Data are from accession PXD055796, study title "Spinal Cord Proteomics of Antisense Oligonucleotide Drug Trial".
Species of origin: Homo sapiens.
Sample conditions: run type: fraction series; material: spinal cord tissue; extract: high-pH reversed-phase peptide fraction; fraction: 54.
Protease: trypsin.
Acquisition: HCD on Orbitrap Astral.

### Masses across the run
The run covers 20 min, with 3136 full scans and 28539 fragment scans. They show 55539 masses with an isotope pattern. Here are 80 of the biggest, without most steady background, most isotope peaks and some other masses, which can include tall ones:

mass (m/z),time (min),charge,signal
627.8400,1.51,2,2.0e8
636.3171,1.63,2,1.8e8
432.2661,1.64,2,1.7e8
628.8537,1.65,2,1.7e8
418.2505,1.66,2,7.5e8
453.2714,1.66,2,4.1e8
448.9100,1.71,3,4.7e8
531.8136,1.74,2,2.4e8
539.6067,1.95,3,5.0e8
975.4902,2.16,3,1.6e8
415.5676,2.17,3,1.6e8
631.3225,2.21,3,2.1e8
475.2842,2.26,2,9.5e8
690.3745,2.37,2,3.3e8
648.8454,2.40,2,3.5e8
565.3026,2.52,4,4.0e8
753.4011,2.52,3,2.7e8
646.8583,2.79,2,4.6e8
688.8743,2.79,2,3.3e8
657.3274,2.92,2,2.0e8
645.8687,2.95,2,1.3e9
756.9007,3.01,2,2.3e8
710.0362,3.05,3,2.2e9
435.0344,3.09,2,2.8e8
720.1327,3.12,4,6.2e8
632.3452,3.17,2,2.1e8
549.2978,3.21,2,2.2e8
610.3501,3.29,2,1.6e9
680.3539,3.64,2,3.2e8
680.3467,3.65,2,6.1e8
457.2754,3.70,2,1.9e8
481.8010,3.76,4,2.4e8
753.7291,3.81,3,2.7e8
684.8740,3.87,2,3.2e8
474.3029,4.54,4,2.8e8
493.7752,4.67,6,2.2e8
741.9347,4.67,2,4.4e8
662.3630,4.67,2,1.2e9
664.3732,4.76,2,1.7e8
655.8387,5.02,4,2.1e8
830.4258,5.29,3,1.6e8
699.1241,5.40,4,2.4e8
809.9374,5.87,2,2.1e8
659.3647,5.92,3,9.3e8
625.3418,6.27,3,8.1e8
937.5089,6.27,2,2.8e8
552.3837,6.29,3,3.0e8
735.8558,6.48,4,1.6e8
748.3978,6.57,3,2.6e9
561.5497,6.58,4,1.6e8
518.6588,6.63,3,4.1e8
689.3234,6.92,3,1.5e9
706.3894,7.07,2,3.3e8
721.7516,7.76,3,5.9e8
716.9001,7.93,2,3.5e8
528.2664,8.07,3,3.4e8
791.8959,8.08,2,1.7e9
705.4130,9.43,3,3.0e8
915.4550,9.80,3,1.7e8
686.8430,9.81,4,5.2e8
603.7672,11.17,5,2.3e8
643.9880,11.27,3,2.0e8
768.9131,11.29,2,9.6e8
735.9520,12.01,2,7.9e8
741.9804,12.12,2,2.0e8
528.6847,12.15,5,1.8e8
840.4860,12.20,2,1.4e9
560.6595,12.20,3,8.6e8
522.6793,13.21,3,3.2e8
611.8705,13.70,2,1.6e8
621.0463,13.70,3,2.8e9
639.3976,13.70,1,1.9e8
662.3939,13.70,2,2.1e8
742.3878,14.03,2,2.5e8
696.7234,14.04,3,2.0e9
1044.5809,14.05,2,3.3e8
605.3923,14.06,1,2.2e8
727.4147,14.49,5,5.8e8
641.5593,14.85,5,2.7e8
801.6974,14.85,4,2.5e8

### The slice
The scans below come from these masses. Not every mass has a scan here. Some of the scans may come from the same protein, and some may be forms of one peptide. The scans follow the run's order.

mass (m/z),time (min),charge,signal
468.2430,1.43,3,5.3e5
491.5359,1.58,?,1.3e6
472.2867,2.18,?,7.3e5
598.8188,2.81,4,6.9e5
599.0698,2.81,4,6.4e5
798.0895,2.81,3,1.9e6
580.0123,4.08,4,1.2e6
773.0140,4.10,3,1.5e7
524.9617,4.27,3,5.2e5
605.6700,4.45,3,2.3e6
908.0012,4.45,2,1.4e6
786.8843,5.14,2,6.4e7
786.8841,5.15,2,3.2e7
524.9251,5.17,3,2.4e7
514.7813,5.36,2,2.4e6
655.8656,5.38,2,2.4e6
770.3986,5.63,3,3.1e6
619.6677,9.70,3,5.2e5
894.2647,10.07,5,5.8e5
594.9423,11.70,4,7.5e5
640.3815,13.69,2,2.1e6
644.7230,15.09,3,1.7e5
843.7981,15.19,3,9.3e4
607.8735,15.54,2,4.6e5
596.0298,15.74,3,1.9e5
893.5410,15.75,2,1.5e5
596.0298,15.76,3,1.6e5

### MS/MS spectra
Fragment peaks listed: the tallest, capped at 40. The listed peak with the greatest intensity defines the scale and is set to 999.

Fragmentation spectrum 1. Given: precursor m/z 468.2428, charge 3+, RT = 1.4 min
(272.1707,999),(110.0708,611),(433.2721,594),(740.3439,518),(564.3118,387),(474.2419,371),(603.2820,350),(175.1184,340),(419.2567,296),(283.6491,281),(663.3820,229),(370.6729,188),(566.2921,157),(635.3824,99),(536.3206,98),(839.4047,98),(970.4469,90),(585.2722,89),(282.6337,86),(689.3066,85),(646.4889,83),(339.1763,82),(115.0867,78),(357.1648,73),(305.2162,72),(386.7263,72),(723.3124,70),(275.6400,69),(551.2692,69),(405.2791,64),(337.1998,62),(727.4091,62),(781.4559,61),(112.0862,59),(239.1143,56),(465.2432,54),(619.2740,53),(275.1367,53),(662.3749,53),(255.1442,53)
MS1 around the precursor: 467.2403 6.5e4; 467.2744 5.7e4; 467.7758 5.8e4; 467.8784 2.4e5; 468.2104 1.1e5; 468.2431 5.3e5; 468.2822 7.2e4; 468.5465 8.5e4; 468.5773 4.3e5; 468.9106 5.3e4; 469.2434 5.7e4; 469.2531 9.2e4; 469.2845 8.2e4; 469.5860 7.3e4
Call: [TMTpro]-QMVHEGNQR
Match confidence: 0.99
Fragment matches:
110.0708  immonium H
112.0862  immonium R-NH3
175.1184  y1
305.2162  cleaved tag
370.6729  y6^2
405.2791  a1
433.2721  b1
465.2432  b5^2
474.2419  y4
536.3206  a2
564.3118  b2
585.2722  y5-H2O
603.2820  y5
635.3824  a3
663.3820  b3
723.3124  y6-NH3
740.3439  y6
839.4047  y7
970.4469  y8

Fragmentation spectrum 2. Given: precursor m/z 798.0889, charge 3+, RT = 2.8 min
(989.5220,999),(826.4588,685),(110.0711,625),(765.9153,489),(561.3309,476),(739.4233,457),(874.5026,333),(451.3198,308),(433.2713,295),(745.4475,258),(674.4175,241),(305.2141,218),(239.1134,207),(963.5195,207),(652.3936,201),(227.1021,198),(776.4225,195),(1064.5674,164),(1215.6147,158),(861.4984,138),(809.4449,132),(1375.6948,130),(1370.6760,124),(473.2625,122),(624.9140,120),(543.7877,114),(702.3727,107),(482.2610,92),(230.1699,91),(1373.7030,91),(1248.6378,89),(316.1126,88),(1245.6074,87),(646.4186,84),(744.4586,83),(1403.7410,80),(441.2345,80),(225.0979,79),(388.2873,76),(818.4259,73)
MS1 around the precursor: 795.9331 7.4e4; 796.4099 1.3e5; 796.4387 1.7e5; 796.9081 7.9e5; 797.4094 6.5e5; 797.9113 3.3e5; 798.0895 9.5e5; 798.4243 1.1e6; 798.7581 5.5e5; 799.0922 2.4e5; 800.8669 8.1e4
Call: [TMTpro]-QQIAEDPELTHSSSNK[TMTpro]
Match confidence: 0.99
Fragment matches:
110.0711  immonium H
225.0979  HS internal
227.1021  PE internal
239.1134  TH internal
305.2141  cleaved tag
316.1126  AED internal
433.2713  b1
441.2345  PELT internal
451.3198  y1
473.2625  y6-H2O^2
482.2610  y6^2
561.3309  b2
646.4186  a3
652.3936  y3
674.4175  b3
702.3727  y10^2
739.4233  y4
745.4475  b4
818.4259  b12-H2O^2
826.4588  y5
874.5026  b5
963.5195  y6
989.5220  b6
1064.5674  y7
1215.6147  b8
1403.7410  y10

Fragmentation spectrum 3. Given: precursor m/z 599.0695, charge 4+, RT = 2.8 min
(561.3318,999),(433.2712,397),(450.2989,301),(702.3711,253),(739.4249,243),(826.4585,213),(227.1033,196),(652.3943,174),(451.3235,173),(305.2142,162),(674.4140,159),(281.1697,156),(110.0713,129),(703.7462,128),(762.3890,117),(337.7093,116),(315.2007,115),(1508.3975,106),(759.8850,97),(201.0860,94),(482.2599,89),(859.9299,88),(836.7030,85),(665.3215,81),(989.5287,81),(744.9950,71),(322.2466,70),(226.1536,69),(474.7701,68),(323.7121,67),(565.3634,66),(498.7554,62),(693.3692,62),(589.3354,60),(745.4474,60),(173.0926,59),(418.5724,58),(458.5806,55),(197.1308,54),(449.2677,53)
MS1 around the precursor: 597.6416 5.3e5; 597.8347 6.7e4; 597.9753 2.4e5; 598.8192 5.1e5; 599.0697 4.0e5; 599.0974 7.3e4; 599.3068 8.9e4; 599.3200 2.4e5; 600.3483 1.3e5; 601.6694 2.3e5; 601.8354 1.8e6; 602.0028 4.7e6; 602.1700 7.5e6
Call: [TMTpro]-QQIAEDPELTHSSSNK[TMTpro] as its M+1 isotope
Match confidence: 0.99
Fragment matches:
110.0713  immonium H
173.0926  AE-CO internal
201.0860  AE internal
227.1033  PE internal
305.2142  cleaved tag
433.2712  b1
451.3235  y1
482.2599  y6^2
561.3318  b2
565.3634  y2
589.3354  y8^2
652.3943  y3
665.3215  PELTHS internal
674.4140  b3
693.3692  y10-H2O^2
702.3711  y10^2
739.4249  y4
745.4474  b4
759.8850  y11^2
826.4585  y5
859.9299  y13^2
989.5287  b6

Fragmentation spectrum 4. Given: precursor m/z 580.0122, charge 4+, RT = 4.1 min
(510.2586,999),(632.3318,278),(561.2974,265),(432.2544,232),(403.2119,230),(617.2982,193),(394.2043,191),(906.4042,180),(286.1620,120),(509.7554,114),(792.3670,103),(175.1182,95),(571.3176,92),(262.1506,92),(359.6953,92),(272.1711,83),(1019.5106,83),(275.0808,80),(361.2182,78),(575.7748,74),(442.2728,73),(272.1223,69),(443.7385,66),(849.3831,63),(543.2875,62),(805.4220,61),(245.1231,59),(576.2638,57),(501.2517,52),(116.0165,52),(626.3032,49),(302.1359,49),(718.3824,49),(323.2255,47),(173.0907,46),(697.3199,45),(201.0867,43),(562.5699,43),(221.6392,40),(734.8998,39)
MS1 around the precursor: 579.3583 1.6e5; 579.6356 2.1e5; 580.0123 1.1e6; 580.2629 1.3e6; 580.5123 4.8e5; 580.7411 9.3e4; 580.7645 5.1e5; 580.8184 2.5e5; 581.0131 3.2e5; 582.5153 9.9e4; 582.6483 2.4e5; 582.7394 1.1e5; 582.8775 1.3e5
Call: [TMTpro]-HEFSVDMTC[Carbamidomethyl]GGC[Carbamidomethyl]AEAVSR
Match confidence: 0.99
Fragment matches:
173.0907  AE-CO internal
175.1182  y1
201.0867  AE internal
221.6392  b1^2
245.1231  y2-NH3
262.1506  y2
272.1223  AEA internal
275.0808  C[Carbamidomethyl]GG internal
286.1620  b2^2
302.1359  SVD internal
359.6953  b3^2
361.2182  y3
394.2043  b4-H2O^2
403.2119  b4^2
432.2544  y4
442.2728  b1
443.7385  b5-H2O^2
501.2517  b6-H2O^2
510.2586  b6^2
543.2875  y5-H2O
561.2974  y5
571.3176  b2
575.7748  b7^2
617.2982  b8-H2O^2
626.3032  b8^2
632.3318  y6
697.3199  b9-H2O^2
718.3824  b3
792.3670  y7
805.4220  b4
849.3831  y8
906.4042  y9
1019.5106  b6

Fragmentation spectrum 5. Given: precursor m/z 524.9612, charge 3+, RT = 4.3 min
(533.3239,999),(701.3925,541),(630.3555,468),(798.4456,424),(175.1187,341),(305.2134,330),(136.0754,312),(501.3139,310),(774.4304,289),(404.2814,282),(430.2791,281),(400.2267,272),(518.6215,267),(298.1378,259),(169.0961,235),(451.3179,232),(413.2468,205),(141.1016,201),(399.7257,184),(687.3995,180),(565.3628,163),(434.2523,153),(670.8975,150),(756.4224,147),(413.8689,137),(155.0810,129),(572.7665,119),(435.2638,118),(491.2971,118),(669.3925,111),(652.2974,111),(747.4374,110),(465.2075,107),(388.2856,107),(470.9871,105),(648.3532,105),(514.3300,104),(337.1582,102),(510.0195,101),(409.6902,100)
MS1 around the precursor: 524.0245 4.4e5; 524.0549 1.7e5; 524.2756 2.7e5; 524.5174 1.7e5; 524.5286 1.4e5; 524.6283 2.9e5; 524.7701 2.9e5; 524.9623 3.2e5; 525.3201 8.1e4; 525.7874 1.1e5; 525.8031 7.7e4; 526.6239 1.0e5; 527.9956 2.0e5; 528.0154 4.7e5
Call: [TMTpro]-VEPGSPAEAAALR as its M+1 isotope
Match confidence: 0.99
Fragment matches:
141.1016  PA-CO internal
155.0810  PG internal
169.0961  PA internal
175.1187  y1
298.1378  PAE internal
305.2134  cleaved tag
399.7257  y8^2
400.2267  y8^2 isotope
404.2814  b1
413.2468  y4-NH3
430.2791  y4
501.3139  y5
518.6215  precursor-H2O^3
533.3239  b2
630.3555  y6
669.3925  b4-H2O
687.3995  b4
701.3925  y7
756.4224  b5-H2O
774.4304  b5
798.4456  y8

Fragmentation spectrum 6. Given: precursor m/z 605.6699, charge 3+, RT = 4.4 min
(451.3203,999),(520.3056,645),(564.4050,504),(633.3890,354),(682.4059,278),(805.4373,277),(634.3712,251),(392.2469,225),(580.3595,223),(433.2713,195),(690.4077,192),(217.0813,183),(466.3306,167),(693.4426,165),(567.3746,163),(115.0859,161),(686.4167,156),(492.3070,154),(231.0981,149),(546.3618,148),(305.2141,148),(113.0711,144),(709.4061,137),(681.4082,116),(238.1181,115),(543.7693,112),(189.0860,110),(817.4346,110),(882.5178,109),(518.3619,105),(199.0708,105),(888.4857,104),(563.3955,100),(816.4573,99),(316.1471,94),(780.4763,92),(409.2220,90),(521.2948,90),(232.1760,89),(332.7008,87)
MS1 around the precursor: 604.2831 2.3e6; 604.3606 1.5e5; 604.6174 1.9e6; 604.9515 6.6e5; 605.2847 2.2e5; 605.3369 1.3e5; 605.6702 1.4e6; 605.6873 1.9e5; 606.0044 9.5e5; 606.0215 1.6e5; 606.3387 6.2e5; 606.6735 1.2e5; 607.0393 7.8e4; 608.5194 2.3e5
Call: [TMTpro]-SQIGN[Deamidated]TESELK[TMTpro]
Match confidence: 0.99
Fragment matches:
189.0860  N[Deamidated]T-CO internal
199.0708  N[Deamidated]T-H2O internal
217.0813  N[Deamidated]T internal
231.0981  TE internal
305.2141  cleaved tag
392.2469  b1
451.3203  y1
492.3070  a2
520.3056  b2
564.4050  y2
633.3890  b3
690.4077  b4
693.4426  y3
780.4763  y4
805.4373  b5

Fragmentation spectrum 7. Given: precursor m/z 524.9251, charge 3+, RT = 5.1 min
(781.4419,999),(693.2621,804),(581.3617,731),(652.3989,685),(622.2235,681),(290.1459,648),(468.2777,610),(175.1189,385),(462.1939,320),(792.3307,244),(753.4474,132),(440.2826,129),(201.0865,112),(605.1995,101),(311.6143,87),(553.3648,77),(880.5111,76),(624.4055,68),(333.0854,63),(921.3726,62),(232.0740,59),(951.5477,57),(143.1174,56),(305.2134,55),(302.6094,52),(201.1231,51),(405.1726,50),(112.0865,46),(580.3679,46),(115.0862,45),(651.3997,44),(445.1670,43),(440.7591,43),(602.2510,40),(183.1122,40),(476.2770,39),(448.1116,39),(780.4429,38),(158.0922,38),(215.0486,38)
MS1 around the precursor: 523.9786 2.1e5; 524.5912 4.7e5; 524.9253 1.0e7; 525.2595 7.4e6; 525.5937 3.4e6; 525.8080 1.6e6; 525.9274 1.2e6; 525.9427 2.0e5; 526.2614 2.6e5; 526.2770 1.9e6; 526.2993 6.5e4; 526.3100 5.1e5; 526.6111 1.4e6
Call: [TMTpro]-YLAEVAC[Carbamidomethyl]GDDR
Match confidence: 0.99
Fragment matches:
112.0865  immonium R-NH3
158.0922  y1-NH3
175.1189  y1
201.0865  AE internal
232.0740  AC[Carbamidomethyl] internal
290.1459  y2
302.6094  y5-H2O^2
305.2134  cleaved tag
311.6143  y5^2
333.0854  C[Carbamidomethyl]GD internal
405.1726  y3
440.2826  a1
445.1670  y4-NH3
448.1116  C[Carbamidomethyl]GDD internal
462.1939  y4
468.2777  b1
553.3648  a2
581.3617  b2
605.1995  y5-NH3
622.2235  y5
624.4055  a3
652.3989  b3
693.2621  y6
753.4474  a4
781.4419  b4
792.3307  y7
880.5111  b5
921.3726  y8
951.5477  b6

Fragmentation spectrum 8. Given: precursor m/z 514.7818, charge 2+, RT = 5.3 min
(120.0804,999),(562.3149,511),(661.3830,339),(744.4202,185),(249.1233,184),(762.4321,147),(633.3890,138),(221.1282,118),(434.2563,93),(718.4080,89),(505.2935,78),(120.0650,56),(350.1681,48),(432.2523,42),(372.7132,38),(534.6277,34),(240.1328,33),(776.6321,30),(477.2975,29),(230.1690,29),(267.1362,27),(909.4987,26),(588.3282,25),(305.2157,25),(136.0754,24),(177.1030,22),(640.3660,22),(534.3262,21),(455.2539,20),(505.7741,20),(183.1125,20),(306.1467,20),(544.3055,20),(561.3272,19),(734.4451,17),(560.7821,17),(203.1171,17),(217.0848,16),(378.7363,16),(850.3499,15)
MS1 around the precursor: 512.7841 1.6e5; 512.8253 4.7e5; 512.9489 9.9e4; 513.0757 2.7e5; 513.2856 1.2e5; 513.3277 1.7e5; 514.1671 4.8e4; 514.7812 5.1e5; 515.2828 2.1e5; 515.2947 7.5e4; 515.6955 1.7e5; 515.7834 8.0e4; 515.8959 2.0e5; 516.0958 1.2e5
Call: [TMTpro]-EAGVTFT
Match confidence: 0.99
Fragment matches:
120.0650  y1
120.0804  immonium F
249.1233  y2-H2O
267.1362  y2
305.2157  cleaved tag
350.1681  y3-H2O
434.2563  b1
477.2975  a2
505.2935  b2
505.7741  precursor-H2O^2
544.3055  b3-H2O
562.3149  b3
633.3890  a4
661.3830  b4
744.4202  b5-H2O
762.4321  b5
909.4987  b6

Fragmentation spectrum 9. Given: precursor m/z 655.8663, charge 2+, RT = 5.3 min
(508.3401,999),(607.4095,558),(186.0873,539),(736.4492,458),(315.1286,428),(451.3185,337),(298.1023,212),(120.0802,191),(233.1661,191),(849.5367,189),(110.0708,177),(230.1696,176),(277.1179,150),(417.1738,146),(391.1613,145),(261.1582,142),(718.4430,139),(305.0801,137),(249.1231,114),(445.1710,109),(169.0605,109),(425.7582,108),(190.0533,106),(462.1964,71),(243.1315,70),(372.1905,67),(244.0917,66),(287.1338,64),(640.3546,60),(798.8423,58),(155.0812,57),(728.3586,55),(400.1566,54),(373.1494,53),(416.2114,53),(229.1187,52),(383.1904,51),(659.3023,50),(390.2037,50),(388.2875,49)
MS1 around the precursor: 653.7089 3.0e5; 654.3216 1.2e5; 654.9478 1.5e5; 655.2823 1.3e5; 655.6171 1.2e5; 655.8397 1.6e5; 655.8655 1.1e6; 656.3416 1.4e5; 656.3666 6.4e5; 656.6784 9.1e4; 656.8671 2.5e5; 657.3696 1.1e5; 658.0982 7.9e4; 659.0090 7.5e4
Call: ANEFLEVGK[TMTpro]
Match confidence: 0.99
Fragment matches:
120.0802  immonium F
169.0605  b2-NH3
186.0873  b2
229.1187  EV internal
233.1661  FL-CO internal
243.1315  LE internal
244.0917  NE internal
249.1231  EF-CO internal
261.1582  FL internal
277.1179  EF internal
287.1338  a3
298.1023  b3-NH3
315.1286  b3
372.1905  EFL-H2O internal
373.1494  NEF-H2O internal
390.2037  EFL internal
391.1613  NEF internal
445.1710  b4-NH3
451.3185  y1
462.1964  b4
508.3401  y2
607.4095  y3
718.4430  y4-H2O
736.4492  y4
849.5367  y5

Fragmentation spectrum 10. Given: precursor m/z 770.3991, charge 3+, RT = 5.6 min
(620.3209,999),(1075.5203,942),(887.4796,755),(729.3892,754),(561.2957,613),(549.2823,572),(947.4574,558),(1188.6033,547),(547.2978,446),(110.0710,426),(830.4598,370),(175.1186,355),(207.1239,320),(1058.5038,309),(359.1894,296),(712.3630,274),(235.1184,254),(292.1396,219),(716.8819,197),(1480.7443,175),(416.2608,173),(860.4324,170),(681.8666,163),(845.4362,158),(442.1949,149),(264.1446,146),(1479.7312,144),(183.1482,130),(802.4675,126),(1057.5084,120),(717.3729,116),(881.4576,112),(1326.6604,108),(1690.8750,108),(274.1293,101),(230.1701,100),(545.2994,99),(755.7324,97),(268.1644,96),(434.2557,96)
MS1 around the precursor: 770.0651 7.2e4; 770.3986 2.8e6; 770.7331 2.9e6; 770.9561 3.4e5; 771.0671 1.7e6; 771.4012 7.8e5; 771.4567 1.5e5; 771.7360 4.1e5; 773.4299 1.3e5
Call: [TMTpro]-EDAPIGPHLQSMPSEQIR
Match confidence: 0.99
Fragment matches:
110.0710  immonium H
175.1186  y1
207.1239  PH-CO internal
235.1184  PH internal
268.1644  PIG internal
292.1396  GPH internal
416.2608  y3
434.2557  b1
442.1949  PSEQ internal
545.2994  y4
549.2823  b2
561.2957  b8^2
620.3209  b3
681.8666  b10^2
712.3630  y6-NH3
716.8819  b11-NH3^2
717.3729  b4
729.3892  y6
830.4598  b5
845.4362  y15^2
860.4324  y7
887.4796  b6
947.4574  y8
1057.5084  y9-H2O
1058.5038  y9-NH3
1075.5203  y9
1188.6033  y10
1479.7312  y13
1480.7443  y13 isotope

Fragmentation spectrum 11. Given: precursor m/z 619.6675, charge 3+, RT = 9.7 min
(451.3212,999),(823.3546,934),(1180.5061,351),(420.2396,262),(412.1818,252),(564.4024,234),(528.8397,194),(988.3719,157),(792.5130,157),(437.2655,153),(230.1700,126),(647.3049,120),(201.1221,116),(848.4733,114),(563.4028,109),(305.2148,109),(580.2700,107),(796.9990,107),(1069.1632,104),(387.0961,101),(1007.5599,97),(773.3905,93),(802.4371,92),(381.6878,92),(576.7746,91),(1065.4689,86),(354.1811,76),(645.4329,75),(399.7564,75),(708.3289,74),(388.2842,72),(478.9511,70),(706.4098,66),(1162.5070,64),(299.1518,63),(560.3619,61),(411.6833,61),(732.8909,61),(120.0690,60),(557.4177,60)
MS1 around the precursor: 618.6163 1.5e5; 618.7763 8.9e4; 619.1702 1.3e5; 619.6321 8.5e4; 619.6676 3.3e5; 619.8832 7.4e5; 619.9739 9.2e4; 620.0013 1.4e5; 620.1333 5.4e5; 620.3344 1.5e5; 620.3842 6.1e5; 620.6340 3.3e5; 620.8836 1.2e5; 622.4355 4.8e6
Call: [TMTpro]-DC[Carbamidomethyl]QDLEDLIK[TMTpro]
Match confidence: 0.99
Fragment matches:
305.2148  cleaved tag
420.2396  b1
451.3212  y1
564.4024  y2
580.2700  b2
708.3289  b3
792.5130  y4
823.3546  b4
1162.5070  b7-H2O
1180.5061  b7

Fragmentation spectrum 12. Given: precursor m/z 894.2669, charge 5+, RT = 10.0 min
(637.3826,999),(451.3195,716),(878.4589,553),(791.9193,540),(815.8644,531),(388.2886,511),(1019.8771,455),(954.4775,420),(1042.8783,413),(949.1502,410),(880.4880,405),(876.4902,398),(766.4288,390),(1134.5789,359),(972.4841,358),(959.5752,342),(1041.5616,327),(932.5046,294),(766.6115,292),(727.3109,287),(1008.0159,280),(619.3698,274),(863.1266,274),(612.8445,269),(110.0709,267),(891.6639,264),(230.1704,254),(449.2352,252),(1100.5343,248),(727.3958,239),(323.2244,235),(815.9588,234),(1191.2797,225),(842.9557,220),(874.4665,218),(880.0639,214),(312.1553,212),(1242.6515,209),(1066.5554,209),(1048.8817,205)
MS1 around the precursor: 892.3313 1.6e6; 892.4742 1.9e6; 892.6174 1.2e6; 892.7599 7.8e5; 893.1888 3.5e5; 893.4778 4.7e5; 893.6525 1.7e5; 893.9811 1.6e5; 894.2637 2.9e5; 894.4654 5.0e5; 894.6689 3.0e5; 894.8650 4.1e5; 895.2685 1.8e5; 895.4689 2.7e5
Call: [TMTpro]-GEEILIQHSAAETSGDAGEK[TMTpro]PDVLSQELGMEGEK[TMTpro]
Match confidence: 0.90
Fragment matches:
110.0709  immonium H
312.1553  PDV internal
449.2352  y5^2
451.3195  y1
612.8445  b8^2
619.3698  y3-H2O
637.3826  y3
727.3958  b11^2
766.4288  y4
791.9193  b12^2
954.4775  y6
959.5752  b6
1100.5343  b19^2

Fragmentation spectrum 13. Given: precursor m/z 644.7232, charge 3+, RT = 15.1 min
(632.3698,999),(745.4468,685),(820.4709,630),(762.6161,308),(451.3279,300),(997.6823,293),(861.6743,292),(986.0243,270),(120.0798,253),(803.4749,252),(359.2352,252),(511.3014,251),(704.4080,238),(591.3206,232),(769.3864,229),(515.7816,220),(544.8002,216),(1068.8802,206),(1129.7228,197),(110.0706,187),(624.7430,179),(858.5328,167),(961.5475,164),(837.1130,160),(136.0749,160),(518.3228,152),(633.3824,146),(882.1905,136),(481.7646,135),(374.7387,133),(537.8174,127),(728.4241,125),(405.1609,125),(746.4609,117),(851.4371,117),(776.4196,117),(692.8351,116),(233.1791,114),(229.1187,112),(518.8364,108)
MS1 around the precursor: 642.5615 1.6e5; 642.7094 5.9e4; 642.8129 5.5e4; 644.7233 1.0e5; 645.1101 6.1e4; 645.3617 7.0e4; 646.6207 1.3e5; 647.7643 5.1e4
Call: [TMTpro]-VNNILISAVLPTAFR
Match confidence: 0.99
Fragment matches:
120.0798  immonium F
518.3228  b2
537.8174  y10^2
591.3206  y5
632.3698  b3
704.4080  y6
728.4241  b4-NH3
745.4468  b4
803.4749  y7
858.5328  b5
961.5475  y9

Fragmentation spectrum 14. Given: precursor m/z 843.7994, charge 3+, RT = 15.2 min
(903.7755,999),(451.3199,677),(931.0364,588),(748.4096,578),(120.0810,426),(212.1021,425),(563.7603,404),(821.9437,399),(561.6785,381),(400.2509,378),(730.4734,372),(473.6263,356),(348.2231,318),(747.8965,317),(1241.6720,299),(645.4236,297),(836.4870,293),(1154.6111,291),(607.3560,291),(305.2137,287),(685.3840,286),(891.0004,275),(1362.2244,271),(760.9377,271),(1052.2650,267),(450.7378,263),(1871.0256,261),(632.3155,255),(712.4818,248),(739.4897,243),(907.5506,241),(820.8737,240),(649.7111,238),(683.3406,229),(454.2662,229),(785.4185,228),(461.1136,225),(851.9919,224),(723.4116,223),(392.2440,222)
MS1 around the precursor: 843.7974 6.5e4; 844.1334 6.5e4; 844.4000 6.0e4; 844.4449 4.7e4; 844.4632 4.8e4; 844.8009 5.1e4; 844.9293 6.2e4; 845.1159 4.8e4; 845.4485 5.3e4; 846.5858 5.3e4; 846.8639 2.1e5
Call: [TMTpro]-SMISLAGGLPNPNMFPFK[TMTpro]
Match confidence: 0.90
Fragment matches:
120.0810  immonium F
305.2137  cleaved tag
348.2231  y3^2
392.2440  b1
451.3199  y1
723.4116  b4
836.4870  b5

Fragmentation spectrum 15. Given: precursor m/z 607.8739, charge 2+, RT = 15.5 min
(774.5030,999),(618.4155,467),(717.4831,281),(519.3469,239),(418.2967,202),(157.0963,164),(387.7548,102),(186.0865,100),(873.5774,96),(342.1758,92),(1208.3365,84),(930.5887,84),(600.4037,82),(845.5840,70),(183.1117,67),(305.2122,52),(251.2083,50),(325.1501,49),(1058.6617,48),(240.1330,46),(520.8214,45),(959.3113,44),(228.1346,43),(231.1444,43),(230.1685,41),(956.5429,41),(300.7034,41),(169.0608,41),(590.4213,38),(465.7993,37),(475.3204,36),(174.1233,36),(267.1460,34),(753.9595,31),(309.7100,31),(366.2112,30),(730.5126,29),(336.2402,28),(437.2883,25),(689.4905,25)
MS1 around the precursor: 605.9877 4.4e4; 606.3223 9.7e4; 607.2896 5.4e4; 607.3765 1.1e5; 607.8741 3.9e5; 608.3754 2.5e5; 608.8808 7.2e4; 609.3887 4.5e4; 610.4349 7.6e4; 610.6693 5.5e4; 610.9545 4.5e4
Call: unknown

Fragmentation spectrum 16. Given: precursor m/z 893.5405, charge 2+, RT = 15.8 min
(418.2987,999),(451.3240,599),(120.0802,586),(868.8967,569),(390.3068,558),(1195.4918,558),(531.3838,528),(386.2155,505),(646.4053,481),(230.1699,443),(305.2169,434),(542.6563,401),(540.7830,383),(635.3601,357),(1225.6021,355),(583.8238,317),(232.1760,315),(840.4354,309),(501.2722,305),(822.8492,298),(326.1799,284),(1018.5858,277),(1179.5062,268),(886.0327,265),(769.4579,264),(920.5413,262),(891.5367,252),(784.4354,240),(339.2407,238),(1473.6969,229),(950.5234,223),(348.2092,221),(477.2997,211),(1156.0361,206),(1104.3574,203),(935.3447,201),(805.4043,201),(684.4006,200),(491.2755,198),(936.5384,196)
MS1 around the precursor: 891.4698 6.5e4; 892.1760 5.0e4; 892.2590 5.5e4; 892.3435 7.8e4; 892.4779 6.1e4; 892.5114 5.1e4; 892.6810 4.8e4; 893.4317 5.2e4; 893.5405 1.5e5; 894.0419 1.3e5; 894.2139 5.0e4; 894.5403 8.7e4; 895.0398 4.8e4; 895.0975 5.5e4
Call: [TMTpro]-ILDLC[Carbamidomethyl]VLFGK[TMTpro]
Match confidence: 0.98
Fragment matches:
120.0802  immonium F
305.2169  cleaved tag
390.3068  a1
418.2987  b1
451.3240  y1
531.3838  b2
646.4053  b3
1018.5858  b6

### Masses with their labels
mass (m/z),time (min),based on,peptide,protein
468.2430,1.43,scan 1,[TMTpro]-QMVHEGNQR,SYNE1 (or a close relative)
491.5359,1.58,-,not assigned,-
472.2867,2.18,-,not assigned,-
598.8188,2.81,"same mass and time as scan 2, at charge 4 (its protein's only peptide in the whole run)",[TMTpro]-QQIAEDPELTHSSSNK[TMTpro],RAB23 (rests on one peptide)
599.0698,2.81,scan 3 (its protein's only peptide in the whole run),[TMTpro]-QQIAEDPELTHSSSNK[TMTpro] as its M+1 isotope,RAB23 (rests on one peptide)
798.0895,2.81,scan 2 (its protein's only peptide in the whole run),[TMTpro]-QQIAEDPELTHSSSNK[TMTpro],RAB23 (rests on one peptide)
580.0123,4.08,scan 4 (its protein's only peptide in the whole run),[TMTpro]-HEFSVDMTC[Carbamidomethyl]GGC[Carbamidomethyl]AEAVSR,ATOX1 (rests on one peptide)
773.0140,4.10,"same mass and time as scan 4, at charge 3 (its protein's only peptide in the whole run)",[TMTpro]-HEFSVDMTC[Carbamidomethyl]GGC[Carbamidomethyl]AEAVSR,ATOX1 (rests on one peptide)
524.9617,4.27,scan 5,[TMTpro]-VEPGSPAEAAALR as its M+1 isotope,NHERF2
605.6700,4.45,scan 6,[TMTpro]-SQIGN[Deamidated]TESELK[TMTpro],GDAP1
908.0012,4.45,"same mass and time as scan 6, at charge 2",[TMTpro]-SQIGN[Deamidated]TESELK[TMTpro],GDAP1
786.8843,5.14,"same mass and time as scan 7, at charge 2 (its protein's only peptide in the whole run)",[TMTpro]-YLAEVAC[Carbamidomethyl]GDDR,YWHAQ (rests on one peptide)
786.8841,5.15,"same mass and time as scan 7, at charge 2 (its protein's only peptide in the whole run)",[TMTpro]-YLAEVAC[Carbamidomethyl]GDDR,YWHAQ (rests on one peptide)
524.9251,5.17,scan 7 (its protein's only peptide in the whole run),[TMTpro]-YLAEVAC[Carbamidomethyl]GDDR,YWHAQ (rests on one peptide)
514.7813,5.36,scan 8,[TMTpro]-EAGVTFT,GLUD1 (or a close relative)
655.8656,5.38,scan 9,ANEFLEVGK[TMTpro],EIF3A
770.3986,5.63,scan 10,[TMTpro]-EDAPIGPHLQSMPSEQIR,EIF3A
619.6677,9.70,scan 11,[TMTpro]-DC[Carbamidomethyl]QDLEDLIK[TMTpro],SYNE1
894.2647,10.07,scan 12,[TMTpro]-GEEILIQHSAAETSGDAGEK[TMTpro]PDVLSQELGMEGEK[TMTpro],SYNE1
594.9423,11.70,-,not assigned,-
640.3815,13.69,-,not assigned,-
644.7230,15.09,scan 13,[TMTpro]-VNNILISAVLPTAFR,GDAP1
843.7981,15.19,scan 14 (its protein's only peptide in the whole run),[TMTpro]-SMISLAGGLPNPNMFPFK[TMTpro],AADAT (rests on one peptide)
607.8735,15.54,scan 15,not assigned,-
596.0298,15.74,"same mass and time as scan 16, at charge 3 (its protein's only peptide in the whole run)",[TMTpro]-ILDLC[Carbamidomethyl]VLFGK[TMTpro],ASCC2 (rests on one peptide)
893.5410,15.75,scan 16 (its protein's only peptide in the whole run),[TMTpro]-ILDLC[Carbamidomethyl]VLFGK[TMTpro],ASCC2 (rests on one peptide)
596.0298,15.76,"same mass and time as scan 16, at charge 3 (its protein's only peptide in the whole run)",[TMTpro]-ILDLC[Carbamidomethyl]VLFGK[TMTpro],ASCC2 (rests on one peptide)

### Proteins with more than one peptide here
- Scans 1, 11 and 12: 3 peptides of Nesprin-1 (SYNE1, Q8NF91). These scans cover residues 6255-6288, 7063-7072 and 8080-8088 of its 8797 residues. 1 of the peptides could also come from a close relative.
- Scans 6 and 13: 2 peptides of Ganglioside-induced differentiation-associated protein 1 (GDAP1, Q8TB36). These scans cover residues 162-172 and 296-310 of its 358 residues.
- Scans 9 and 10: 2 peptides of Eukaryotic translation initiation factor 3 subunit A (EIF3A, Q14152). These scans cover residues 15-23 and 503-520 of its 1382 residues.